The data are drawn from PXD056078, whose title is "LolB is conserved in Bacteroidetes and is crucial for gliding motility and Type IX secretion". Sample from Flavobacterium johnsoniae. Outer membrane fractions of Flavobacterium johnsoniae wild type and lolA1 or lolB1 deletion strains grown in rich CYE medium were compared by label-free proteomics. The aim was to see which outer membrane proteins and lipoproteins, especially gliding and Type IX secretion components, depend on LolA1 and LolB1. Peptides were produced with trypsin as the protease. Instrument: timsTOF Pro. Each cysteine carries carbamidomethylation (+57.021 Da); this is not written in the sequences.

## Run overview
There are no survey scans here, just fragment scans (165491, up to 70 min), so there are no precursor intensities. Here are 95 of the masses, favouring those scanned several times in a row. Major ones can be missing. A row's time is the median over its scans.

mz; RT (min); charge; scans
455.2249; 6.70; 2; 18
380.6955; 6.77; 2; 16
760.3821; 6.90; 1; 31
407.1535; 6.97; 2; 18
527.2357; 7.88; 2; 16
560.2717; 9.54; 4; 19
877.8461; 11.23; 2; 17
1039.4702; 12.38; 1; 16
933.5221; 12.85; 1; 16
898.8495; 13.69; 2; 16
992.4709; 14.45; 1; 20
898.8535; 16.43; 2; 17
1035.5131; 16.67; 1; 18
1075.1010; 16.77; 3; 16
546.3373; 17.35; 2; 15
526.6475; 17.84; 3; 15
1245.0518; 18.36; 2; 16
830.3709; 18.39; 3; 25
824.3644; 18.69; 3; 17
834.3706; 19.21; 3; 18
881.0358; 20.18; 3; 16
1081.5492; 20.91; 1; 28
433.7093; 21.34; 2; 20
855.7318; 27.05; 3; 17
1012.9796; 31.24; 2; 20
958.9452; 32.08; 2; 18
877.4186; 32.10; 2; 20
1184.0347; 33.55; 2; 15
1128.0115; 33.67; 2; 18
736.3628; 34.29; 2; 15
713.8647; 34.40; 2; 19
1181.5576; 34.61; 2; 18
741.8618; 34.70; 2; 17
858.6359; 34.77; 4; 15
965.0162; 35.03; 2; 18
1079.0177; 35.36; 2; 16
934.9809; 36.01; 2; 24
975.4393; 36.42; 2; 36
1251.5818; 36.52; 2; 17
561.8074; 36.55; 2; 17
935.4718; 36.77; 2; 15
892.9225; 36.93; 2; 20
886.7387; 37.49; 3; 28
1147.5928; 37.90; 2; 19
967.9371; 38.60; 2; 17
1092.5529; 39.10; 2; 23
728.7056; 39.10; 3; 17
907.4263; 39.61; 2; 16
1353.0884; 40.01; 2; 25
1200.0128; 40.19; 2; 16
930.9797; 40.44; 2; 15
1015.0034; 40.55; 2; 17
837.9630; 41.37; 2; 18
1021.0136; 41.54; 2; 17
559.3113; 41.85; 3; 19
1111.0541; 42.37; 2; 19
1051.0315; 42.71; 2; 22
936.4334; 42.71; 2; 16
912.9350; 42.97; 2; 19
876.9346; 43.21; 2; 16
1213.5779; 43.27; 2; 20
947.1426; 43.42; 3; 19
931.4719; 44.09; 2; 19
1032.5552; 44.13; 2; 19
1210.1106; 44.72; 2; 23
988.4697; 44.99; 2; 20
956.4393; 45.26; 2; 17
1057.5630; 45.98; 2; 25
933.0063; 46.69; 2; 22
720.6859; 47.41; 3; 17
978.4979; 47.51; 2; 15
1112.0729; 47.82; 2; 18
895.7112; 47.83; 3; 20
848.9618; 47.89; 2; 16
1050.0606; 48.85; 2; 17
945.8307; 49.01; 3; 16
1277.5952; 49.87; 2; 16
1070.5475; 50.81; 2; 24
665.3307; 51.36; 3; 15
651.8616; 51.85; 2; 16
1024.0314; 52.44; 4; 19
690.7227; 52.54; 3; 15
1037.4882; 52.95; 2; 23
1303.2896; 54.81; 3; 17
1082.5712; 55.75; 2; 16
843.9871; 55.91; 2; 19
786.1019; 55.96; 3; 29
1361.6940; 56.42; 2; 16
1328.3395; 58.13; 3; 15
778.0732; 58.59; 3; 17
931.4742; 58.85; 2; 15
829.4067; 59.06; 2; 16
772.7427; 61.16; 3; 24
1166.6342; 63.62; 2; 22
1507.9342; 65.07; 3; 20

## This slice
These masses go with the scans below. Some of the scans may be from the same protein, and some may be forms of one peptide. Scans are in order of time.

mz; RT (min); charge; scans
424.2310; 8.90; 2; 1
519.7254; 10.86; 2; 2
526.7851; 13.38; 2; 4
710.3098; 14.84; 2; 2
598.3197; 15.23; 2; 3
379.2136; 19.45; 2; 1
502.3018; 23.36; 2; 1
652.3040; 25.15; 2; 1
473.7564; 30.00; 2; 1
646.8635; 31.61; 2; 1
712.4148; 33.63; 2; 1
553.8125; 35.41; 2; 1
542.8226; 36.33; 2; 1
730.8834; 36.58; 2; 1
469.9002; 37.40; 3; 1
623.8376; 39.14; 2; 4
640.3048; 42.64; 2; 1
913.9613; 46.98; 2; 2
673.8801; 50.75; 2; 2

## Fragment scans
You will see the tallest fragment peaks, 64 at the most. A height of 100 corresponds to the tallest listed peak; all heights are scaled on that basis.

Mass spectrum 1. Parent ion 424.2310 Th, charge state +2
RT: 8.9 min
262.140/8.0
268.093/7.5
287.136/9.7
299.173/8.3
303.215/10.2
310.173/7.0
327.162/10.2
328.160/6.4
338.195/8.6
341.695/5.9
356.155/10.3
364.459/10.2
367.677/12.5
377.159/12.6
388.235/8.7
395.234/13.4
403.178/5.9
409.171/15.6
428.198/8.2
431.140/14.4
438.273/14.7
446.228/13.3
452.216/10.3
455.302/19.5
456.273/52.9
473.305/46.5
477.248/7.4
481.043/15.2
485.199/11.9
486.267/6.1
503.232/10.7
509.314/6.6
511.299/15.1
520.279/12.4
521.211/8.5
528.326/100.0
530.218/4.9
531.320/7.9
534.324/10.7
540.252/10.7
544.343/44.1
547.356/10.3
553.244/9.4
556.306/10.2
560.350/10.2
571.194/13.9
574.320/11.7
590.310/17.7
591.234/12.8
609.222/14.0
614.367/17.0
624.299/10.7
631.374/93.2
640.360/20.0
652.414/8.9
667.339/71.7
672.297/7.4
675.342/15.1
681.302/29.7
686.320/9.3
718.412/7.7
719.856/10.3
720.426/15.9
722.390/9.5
Assignment: ESSAQVVK - probable, 95%
Labelled peaks: 287.136: int. SAQ; 299.173: int. AQV; 456.273: y4-NH3; 473.305: y4; 485.199: b5-H2O; 544.343: y5; 631.374: y6; 718.412: y7

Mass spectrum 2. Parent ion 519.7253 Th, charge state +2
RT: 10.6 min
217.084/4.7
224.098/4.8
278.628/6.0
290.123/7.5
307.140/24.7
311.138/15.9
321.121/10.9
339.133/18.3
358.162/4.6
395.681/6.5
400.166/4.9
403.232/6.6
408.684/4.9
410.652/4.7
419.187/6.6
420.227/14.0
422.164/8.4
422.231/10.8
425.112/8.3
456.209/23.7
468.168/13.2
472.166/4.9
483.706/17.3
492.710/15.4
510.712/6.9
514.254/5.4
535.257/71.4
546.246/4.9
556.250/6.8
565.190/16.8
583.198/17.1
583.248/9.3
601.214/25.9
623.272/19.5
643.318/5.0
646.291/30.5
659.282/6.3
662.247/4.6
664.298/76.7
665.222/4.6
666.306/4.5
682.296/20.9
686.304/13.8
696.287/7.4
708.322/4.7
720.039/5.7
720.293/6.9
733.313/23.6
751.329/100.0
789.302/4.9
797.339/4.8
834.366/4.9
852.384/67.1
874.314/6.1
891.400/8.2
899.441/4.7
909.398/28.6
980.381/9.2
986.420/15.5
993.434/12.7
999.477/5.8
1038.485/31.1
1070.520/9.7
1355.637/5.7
Assignment: EGTSEDICK - confident, 99%
Labelled peaks: 217.084: int. SE; 307.140: y2; 358.162: int. EDI; 420.227: y3; 535.257: y4; 601.214: b6-H2O; 646.291: y5-H2O; 664.298: y5; 733.313: y6-H2O; 751.329: y6; 834.366: y7-H2O; 852.384: y7; 909.398: y8

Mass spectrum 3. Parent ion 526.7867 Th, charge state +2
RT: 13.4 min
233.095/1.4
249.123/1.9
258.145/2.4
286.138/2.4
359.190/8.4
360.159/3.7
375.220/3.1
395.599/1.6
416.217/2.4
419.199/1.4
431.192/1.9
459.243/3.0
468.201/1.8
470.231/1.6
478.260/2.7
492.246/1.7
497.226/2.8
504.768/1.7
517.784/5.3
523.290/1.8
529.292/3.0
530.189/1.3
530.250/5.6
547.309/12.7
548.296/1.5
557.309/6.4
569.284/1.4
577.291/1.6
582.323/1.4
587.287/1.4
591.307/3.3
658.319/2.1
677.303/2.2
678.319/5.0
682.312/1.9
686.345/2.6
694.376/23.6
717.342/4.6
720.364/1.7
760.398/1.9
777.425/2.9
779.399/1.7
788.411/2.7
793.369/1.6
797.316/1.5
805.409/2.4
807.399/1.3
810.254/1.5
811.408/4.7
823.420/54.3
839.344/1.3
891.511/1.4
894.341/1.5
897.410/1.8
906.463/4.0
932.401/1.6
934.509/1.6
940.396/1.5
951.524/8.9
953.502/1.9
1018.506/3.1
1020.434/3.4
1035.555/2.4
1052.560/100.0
Assignment: TKEFTAVEK - confident, 99%
Labelled peaks: 258.145: y2-H2O; 359.190: b3; 375.220: y3; 517.784: parent-H2O++; 529.292: y5-H2O; 547.309: y5; 694.376: y6; 760.398: b7-NH3; 777.425: b7; 805.409: y7-H2O; 823.420: y7; 906.463: b8; 951.524: y8; 1052.560: parent

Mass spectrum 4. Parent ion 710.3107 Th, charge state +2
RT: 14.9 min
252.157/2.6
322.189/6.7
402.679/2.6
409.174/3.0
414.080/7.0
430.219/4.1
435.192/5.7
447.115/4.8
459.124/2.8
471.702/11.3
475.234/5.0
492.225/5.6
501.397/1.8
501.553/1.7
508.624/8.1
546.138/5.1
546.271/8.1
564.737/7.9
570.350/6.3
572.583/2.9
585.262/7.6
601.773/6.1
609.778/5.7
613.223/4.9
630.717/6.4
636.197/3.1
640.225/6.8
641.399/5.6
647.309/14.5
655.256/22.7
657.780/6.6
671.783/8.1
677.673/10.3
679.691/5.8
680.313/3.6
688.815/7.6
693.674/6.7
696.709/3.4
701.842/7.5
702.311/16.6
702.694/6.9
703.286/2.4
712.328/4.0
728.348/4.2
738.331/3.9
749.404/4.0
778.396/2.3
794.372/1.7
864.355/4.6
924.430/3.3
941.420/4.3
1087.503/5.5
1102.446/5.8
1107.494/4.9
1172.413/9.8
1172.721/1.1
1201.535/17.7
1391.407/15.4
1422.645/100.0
Assignment: unassigned

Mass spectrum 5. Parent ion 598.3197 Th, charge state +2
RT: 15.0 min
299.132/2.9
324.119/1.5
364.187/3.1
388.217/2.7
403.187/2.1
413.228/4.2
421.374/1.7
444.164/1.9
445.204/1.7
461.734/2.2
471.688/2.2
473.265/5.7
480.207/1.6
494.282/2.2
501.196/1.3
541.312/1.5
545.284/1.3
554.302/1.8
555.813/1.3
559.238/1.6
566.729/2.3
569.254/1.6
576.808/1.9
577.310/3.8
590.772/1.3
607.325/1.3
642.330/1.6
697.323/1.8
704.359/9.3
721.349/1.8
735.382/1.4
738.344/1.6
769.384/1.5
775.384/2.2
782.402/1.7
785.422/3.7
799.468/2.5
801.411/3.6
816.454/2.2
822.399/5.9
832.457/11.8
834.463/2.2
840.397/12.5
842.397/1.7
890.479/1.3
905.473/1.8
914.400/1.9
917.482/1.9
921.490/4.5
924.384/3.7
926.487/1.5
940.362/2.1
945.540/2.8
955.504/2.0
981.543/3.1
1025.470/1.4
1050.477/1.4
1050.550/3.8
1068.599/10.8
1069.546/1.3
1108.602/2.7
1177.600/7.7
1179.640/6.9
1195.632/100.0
Assignment: SYLKDNTINK - confident, 99%
Labelled peaks: 364.187: b3; 403.187: b7-NH3++; 704.359: y6; 721.349: b6; 822.399: b7; 832.457: y7; 917.482: b8-H2O; 945.540: y8; 1108.602: y9; 1195.632: parent

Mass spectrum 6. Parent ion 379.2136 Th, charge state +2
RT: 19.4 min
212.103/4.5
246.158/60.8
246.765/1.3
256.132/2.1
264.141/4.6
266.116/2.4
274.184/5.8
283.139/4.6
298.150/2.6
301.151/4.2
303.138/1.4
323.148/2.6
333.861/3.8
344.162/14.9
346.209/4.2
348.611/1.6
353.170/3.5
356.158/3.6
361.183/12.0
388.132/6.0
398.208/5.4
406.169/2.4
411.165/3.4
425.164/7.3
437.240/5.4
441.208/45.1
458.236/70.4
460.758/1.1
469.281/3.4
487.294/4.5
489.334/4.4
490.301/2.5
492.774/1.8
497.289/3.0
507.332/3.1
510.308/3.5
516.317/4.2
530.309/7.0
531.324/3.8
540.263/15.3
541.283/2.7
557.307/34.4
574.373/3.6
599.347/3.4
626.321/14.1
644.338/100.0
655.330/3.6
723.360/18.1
Assignment: ISVPDAR - confident, 99%
Labelled peaks: 246.158: y2; 344.162: y3-NH3; 361.183: y3; 441.208: y4-NH3; 458.236: y4; 557.307: y5; 626.321: y6-H2O; 644.338: y6

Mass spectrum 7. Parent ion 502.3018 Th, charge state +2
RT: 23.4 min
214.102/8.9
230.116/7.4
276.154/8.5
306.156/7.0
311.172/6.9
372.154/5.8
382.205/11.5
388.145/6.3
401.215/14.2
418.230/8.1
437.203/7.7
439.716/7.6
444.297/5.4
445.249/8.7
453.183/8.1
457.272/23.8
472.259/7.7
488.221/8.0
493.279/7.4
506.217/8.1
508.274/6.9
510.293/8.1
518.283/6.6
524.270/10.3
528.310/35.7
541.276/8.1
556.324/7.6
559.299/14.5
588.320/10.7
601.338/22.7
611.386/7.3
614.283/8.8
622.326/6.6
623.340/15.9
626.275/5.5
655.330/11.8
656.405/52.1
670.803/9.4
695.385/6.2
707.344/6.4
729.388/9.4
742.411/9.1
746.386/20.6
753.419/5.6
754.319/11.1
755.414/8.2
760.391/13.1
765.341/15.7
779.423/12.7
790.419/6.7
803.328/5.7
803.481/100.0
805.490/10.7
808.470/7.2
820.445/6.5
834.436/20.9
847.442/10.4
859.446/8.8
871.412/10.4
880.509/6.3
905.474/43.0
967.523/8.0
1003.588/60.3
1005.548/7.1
Assignment: SIFKAPNVK - likely, 70% / something else - unlikely, 30%
Labelled peaks: 311.172: int. PNV; 457.272: y4; 528.310: y5; 656.405: y6; 803.481: y7; 1003.588: parent

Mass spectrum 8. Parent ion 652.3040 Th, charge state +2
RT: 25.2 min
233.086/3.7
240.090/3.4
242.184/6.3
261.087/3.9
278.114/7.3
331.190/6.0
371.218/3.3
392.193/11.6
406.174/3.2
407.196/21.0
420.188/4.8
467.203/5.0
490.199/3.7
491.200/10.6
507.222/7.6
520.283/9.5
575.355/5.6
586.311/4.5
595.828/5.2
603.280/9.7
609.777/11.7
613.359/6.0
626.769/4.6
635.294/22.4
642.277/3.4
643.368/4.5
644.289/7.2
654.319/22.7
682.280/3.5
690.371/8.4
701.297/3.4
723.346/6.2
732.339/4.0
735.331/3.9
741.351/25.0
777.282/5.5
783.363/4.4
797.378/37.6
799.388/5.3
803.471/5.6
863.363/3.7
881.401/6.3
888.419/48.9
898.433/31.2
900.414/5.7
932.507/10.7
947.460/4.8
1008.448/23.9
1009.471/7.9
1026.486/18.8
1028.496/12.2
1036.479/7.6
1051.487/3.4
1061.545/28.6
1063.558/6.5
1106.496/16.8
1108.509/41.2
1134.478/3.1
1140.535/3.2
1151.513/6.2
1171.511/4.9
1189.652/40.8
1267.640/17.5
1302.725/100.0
Assignment: YNQTYNIMEK - confident, 99%
Labelled peaks: 261.087: b2-NH3; 278.114: b2; 406.174: b3; 407.196: y3; 490.199: b4-NH3; 507.222: b4; 520.283: y4; 797.378: y6; 881.401: y7-NH3; 898.433: y7; 1009.471: y8-NH3; 1026.486: y8; 1140.535: y9
Apparently also in the isolation window: LKEELDSTVIR (2+, m/z 651.87): 242.184: b2; 575.355: y5; 613.359: b5; 932.507: y8; 1061.545: y9

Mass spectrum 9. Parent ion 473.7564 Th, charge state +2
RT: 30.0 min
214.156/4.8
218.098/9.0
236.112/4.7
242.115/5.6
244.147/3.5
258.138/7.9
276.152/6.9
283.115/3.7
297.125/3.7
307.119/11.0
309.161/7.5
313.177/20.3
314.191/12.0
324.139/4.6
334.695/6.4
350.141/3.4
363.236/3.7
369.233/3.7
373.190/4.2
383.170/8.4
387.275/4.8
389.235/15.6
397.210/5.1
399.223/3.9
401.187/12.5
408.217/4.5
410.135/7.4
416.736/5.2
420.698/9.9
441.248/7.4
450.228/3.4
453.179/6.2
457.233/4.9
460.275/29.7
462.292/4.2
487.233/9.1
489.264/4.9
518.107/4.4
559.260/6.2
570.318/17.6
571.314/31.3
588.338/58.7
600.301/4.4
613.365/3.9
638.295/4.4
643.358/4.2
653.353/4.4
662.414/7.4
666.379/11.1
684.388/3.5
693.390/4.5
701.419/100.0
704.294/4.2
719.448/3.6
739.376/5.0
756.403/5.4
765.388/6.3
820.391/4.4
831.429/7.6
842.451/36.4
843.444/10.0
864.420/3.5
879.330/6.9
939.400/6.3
Assignment: NMLQAIEK - confident, 99%
Labelled peaks: 218.098: a2; 276.152: y2; 373.190: int. MLQ; 389.235: y3; 408.217: y7-NH3++; 416.736: y7++; 460.275: y4; 487.233: b4; 570.318: y5-H2O; 571.314: y5-NH3; 588.338: y5; 653.353: b6-H2O; 684.388: y6-NH3; 701.419: y6

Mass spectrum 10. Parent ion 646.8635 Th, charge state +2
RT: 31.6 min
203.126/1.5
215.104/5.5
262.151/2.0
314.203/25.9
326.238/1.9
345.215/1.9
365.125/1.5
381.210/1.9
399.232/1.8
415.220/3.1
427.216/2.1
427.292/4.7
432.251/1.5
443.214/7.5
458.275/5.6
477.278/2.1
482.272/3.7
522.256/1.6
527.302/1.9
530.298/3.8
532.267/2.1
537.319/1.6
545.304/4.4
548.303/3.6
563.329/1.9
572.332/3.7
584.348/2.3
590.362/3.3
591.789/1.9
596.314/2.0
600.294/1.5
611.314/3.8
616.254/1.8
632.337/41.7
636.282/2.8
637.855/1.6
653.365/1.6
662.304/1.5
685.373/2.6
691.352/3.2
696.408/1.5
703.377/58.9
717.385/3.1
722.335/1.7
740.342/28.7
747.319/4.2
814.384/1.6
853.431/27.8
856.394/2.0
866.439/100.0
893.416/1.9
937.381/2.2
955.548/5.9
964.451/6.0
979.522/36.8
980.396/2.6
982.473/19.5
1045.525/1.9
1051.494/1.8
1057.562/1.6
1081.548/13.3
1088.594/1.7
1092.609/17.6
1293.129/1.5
Assignment: TVIIYASSPVSR - confident, 99%
Labelled peaks: 262.151: y2; 427.292: b4; 458.275: y4; 545.304: y5; 590.362: b5; 632.337: y6; 637.855: parent-H2O++; 703.377: y7; 866.439: y8; 979.522: y9; 1092.609: y10

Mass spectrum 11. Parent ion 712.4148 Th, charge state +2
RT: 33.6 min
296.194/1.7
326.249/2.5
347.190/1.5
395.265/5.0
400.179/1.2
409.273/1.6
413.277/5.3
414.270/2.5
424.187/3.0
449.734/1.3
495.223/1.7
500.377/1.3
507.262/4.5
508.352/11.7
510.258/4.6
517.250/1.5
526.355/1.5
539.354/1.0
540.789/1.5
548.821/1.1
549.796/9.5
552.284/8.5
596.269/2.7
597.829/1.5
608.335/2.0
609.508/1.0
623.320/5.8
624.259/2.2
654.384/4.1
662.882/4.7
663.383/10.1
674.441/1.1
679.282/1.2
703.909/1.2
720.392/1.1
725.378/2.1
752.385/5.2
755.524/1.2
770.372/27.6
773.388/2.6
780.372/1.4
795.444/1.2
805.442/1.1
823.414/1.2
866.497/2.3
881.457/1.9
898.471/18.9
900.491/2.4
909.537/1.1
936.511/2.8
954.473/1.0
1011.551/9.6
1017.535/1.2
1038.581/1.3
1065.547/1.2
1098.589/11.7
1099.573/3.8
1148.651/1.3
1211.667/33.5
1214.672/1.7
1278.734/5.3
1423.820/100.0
Assignment: VILSIKPYYAEK - confident, 99%
Labelled peaks: 326.249: b3; 347.190: y3; 395.265: b4-H2O; 413.277: b4; 424.187: int. PYY; 449.734: y7++; 495.223: int. PYYA; 508.352: b5-H2O; 510.258: y4; 526.355: b5; 540.789: y9-H2O++; 549.796: y9++; 552.284: int. KPYY; 597.829: y10-NH3++; 662.882: y11++; 703.909: parent-NH3++; 770.372: y6; 881.457: y7-NH3; 898.471: y7; 1011.551: y8; 1098.589: y9; 1148.651: b10; 1211.667: y10; 1423.820: parent

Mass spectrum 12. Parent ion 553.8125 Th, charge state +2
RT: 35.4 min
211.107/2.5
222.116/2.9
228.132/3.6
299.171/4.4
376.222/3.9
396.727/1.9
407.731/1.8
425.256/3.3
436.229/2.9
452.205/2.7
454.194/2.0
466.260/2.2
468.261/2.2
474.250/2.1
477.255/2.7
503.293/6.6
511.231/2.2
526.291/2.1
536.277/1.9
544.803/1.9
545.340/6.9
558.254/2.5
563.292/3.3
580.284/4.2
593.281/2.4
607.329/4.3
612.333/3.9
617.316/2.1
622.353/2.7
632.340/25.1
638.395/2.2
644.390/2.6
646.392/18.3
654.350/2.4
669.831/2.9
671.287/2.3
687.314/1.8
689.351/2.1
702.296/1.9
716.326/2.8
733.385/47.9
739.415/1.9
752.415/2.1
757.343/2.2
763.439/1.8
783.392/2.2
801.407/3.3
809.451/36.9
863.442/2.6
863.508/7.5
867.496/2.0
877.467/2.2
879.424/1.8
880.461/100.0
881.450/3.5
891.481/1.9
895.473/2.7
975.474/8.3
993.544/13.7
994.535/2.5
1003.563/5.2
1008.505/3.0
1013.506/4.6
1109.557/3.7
Assignment: LLFTEQSIR - likely, 80% / LLFTEQSLR - unlikely, 15%
Leucine and isoleucine cannot be told apart here.
Labelled peaks (top candidate): 503.293: y4; 544.803: parent-H2O++; 632.340: y5; 733.385: y6; 801.407: b7-H2O; 863.442: y7-NH3; 880.461: y7; 993.544: y8
Apparently also in the isolation window: NLAYTIGLSR (2+, m/z 554.31): 299.171: b3; 545.340: y5; 646.392: y6; 809.451: y7

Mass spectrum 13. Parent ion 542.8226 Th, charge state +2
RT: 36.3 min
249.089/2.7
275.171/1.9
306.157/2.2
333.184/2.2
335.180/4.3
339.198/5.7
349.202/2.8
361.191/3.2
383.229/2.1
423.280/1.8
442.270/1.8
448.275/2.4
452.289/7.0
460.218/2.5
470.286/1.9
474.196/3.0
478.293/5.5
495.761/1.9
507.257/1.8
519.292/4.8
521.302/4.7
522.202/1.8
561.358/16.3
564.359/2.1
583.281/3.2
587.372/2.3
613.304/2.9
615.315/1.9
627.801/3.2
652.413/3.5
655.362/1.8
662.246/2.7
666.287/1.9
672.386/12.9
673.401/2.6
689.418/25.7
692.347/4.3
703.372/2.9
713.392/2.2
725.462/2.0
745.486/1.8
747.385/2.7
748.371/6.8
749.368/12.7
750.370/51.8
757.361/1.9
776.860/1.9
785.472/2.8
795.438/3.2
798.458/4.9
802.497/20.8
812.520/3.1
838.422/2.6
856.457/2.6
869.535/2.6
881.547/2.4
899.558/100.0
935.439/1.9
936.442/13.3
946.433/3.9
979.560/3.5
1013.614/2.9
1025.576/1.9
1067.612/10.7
Assignment: ANPIQILSTK - confident, 99%
Labelled peaks: 448.275: y4; 452.289: int. PIQI; 507.257: b5-NH3; 561.358: y5; 672.386: y6-NH3; 689.418: y6; 785.472: y7-NH3; 802.497: y7; 881.547: y8-H2O; 899.558: y8; 1013.614: y9

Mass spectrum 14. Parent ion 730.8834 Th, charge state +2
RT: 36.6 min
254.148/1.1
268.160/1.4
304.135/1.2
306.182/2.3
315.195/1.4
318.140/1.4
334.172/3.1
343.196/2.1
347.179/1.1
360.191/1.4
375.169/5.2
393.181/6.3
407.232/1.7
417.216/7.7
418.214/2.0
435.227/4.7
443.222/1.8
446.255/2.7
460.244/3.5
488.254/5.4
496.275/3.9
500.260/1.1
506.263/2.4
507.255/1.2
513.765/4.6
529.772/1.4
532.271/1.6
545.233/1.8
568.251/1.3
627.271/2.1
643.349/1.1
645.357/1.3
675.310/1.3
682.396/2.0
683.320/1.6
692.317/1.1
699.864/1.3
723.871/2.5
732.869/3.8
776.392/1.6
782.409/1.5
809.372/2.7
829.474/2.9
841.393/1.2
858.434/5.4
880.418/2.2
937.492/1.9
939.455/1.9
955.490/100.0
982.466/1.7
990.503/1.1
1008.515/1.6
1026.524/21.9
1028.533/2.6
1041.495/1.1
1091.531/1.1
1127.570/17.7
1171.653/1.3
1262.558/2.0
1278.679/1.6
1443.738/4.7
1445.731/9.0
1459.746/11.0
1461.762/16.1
Assignment: YGLTAPQSFSYVK - probable, 90%
Labelled peaks: 306.182: a3; 334.172: b3; 343.196: int. GLTA; 417.216: b4-H2O; 435.227: b4; 488.254: b5-H2O; 496.275: y4; 506.263: b5; 513.765: y9++; 643.349: y5; 858.434: y7; 955.490: y8; 1008.515: y9-H2O; 1026.524: y9; 1127.570: y10

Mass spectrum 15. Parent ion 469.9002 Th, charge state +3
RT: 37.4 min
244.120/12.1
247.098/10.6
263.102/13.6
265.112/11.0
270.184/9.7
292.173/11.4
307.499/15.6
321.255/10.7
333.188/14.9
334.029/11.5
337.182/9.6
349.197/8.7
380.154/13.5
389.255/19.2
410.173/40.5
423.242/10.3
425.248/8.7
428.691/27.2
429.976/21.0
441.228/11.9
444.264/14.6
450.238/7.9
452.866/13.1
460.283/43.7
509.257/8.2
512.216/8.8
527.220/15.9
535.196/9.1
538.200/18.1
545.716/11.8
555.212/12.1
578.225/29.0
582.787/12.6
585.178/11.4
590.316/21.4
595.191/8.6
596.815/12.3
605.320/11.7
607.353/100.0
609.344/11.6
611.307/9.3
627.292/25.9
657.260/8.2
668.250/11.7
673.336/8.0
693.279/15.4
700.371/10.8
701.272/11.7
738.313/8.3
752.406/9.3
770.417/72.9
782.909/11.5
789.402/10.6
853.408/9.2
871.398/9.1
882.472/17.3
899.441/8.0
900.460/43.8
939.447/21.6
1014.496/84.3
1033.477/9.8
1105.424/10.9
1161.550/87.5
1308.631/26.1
Assignment: VFFDEYFANKK - confident, 99%
Labelled peaks: 389.255: y3; 410.173: int. FFD; 441.228: y7-H2O++; 450.238: y7++; 460.283: y4; 555.212: int. FDEY; 607.353: y5; 770.417: y6; 1014.496: y8; 1161.550: y9; 1308.631: y10

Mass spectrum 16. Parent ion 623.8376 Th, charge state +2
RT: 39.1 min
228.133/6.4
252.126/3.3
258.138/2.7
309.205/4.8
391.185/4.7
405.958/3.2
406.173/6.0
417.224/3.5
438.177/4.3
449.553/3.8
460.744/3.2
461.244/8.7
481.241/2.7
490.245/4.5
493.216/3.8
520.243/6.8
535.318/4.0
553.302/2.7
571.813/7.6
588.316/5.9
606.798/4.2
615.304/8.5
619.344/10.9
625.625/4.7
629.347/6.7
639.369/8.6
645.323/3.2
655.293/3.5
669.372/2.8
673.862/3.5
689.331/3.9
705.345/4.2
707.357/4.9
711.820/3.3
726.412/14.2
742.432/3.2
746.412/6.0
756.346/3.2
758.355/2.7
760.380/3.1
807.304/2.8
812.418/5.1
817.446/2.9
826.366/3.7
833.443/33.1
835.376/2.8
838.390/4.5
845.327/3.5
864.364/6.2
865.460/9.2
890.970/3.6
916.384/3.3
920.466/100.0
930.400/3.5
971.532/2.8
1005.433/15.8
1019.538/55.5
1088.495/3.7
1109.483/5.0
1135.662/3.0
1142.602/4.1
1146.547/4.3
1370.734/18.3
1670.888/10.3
Assignment: NLVSPFVVDEK - confident, 99%
Labelled peaks: 228.133: b2; 391.185: y3; 417.224: y7++; 460.744: y8++; 490.245: y4; 833.443: y7; 920.466: y8; 971.532: b9; 1019.538: y9

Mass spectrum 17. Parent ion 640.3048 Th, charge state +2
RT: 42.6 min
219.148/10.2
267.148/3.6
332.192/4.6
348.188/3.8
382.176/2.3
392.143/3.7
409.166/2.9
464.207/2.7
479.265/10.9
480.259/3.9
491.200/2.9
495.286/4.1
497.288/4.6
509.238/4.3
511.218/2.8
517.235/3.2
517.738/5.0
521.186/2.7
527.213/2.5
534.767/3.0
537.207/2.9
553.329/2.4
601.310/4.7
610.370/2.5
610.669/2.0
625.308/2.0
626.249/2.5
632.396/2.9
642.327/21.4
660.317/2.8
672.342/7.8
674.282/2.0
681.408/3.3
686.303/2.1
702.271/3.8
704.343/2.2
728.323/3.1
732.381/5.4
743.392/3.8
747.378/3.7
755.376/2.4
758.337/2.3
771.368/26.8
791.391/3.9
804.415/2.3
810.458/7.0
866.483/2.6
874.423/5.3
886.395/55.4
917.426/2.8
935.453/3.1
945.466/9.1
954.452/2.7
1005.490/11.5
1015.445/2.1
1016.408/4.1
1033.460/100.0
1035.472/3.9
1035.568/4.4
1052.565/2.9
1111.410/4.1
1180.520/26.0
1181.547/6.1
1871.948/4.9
Relative to scan 15, this peptide measures about 128.08 Da lighter. Shifted by that mass: that scan's y4 to 332.192 (y3 here), y5 to 479.265 (y4 here), y6 to 642.327 (y5 here), y8 to 886.395 (y7 here), y9 to 1033.460 (y8 here).
Assignment: VFFDEYFANK - confident, 99%
Labelled peaks: 219.148: a2; 332.192: y3; 382.176: int. YFA; 392.143: int. FDE; 479.265: y4; 509.238: b4; 511.218: int. EYFA; 517.235: y8++; 625.308: y5-NH3; 642.327: y5; 771.368: y6; 886.395: y7; 1015.445: y8-H2O; 1033.460: y8; 1180.520: y9

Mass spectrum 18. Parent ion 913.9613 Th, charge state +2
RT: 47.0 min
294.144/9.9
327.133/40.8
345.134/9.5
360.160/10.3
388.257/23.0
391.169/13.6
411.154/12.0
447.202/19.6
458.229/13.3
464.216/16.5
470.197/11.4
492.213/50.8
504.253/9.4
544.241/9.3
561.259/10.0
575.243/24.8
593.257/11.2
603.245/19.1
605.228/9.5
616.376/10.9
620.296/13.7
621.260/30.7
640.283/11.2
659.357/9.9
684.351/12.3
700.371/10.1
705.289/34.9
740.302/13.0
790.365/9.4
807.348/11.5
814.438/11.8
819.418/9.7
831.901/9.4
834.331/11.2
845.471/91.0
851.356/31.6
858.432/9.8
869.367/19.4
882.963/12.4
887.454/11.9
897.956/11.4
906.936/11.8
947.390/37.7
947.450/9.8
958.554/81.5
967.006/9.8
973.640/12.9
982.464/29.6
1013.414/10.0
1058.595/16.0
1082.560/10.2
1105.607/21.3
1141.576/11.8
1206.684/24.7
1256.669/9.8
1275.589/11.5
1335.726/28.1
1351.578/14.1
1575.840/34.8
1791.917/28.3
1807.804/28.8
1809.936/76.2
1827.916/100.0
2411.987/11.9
Assignment: ESQFETFITQEVIQK - confident, 99%
Labelled peaks: 327.133: b3-H2O; 345.134: b3; 388.257: y3; 458.229: int. TQEV; 464.216: a4; 492.213: b4; 593.257: a5; 603.245: b5-H2O; 616.376: y5; 621.260: b5; 659.357: y11-H2O++; 705.289: b6-NH3; 845.471: y7; 851.356: b7-H2O; 869.367: b7; 958.554: y8; 982.464: b8; 1105.607: y9; 1206.684: y10; 1335.726: y11

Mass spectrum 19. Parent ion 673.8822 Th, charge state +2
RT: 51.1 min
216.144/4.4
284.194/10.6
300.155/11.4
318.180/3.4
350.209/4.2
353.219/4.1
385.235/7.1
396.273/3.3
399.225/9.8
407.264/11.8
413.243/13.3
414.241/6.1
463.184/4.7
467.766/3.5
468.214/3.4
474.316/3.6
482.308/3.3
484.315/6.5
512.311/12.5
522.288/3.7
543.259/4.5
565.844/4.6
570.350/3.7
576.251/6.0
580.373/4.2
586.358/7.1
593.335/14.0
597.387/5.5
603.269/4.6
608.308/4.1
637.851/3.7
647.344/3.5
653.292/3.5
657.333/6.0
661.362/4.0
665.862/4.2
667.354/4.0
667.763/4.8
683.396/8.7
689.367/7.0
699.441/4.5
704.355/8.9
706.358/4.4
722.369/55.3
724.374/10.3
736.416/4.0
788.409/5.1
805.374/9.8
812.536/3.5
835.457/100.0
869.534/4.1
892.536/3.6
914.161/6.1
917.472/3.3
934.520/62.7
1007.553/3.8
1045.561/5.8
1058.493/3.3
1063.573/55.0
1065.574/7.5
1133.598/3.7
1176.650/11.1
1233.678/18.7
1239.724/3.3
Assignment: IGIEVIEADFIK - confident, 99%
Labelled peaks: 284.194: b3; 300.155: int. GIE; 399.225: int. GIEV; 407.264: y3; 413.243: b4; 463.184: int. EADF; 467.766: y8++; 484.315: a5; 512.311: b5; 522.288: y4; 593.335: y5; 704.355: y6-H2O; 722.369: y6; 736.416: b7-H2O; 835.457: y7; 934.520: y8; 1045.561: y9-H2O; 1063.573: y9; 1176.650: y10; 1233.678: y11

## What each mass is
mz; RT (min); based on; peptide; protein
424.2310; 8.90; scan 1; ESSAQVVK; S-formylglutathione hydrolase FrmB (A0A1M5NPV1)
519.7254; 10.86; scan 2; EGTSEDICK; frr
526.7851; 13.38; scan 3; TKEFTAVEK; ASCH domain-containing protein (A5FDQ4)
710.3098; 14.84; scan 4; unknown; -
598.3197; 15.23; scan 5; SYLKDNTINK; Uroporphyrinogen-III synthase (A0A1M5REV5)
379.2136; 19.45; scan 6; ISVPDAR; frr
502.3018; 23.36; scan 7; SIFKAPNVK (uncertain); ASCH domain-containing protein (A5FDQ4), if the peptide is right
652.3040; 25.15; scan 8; YNQTYNIMEK; ASCH domain-containing protein (A5FDQ4)
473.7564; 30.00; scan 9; NMLQAIEK; frr
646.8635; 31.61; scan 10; TVIIYASSPVSR; ASCH domain-containing protein (A5FDQ4)
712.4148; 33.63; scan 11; VILSIKPYYAEK; ASCH domain-containing protein (A5FDQ4)
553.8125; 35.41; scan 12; LLFTEQSIR (I or L uncertain); Hyaluronan synthase (A0A1M5J6G4)
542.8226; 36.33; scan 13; ANPIQILSTK; Uroporphyrinogen-III synthase (A0A1M5REV5)
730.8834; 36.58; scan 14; YGLTAPQSFSYVK; ASCH domain-containing protein (A5FDQ4)
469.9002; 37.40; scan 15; VFFDEYFANKK; ASCH domain-containing protein (A5FDQ4)
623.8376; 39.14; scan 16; NLVSPFVVDEK; Hyaluronan synthase (A0A1M5J6G4)
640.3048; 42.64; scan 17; VFFDEYFANK; ASCH domain-containing protein (A5FDQ4)
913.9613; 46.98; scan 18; ESQFETFITQEVIQK; S-formylglutathione hydrolase FrmB (A0A1M5NPV1)
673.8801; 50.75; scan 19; IGIEVIEADFIK; Uroporphyrinogen-III synthase (A0A1M5REV5)

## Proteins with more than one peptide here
- Scans 1 and 18: 2 peptides of S-formylglutathione hydrolase FrmB (SAMN05444388_10587, A0A1M5NPV1). These scans cover residues 111-125 and 181-188 of its 289 residues.
- Scans 2, 6 and 9: 3 peptides of Ribosome-recycling factor (frr, A5FMF6). These scans cover residues 60-66, 76-83 and 148-156 of its 187 residues.
- Scans 3, 8, 10, 11, 14, 15 and 17: 7 peptides of ASCH domain-containing protein (Fjoh_3659, A5FDQ4). These scans cover residues 3-14, 36-47, 69-88 and 101-123 of its 124 residues. Scan 7 may belong here too.
- Scans 5, 13 and 19: 3 peptides of Uroporphyrinogen-III synthase (SAMN05444388_108122, A0A1M5REV5). These scans cover residues 2-11, 24-35 and 171-180 of its 221 residues.
- Scans 12 and 16: 2 peptides of Hyaluronan synthase (SAMN05444388_102404, A0A1M5J6G4). These scans cover residues 227-237 and 386-394 of its 478 residues.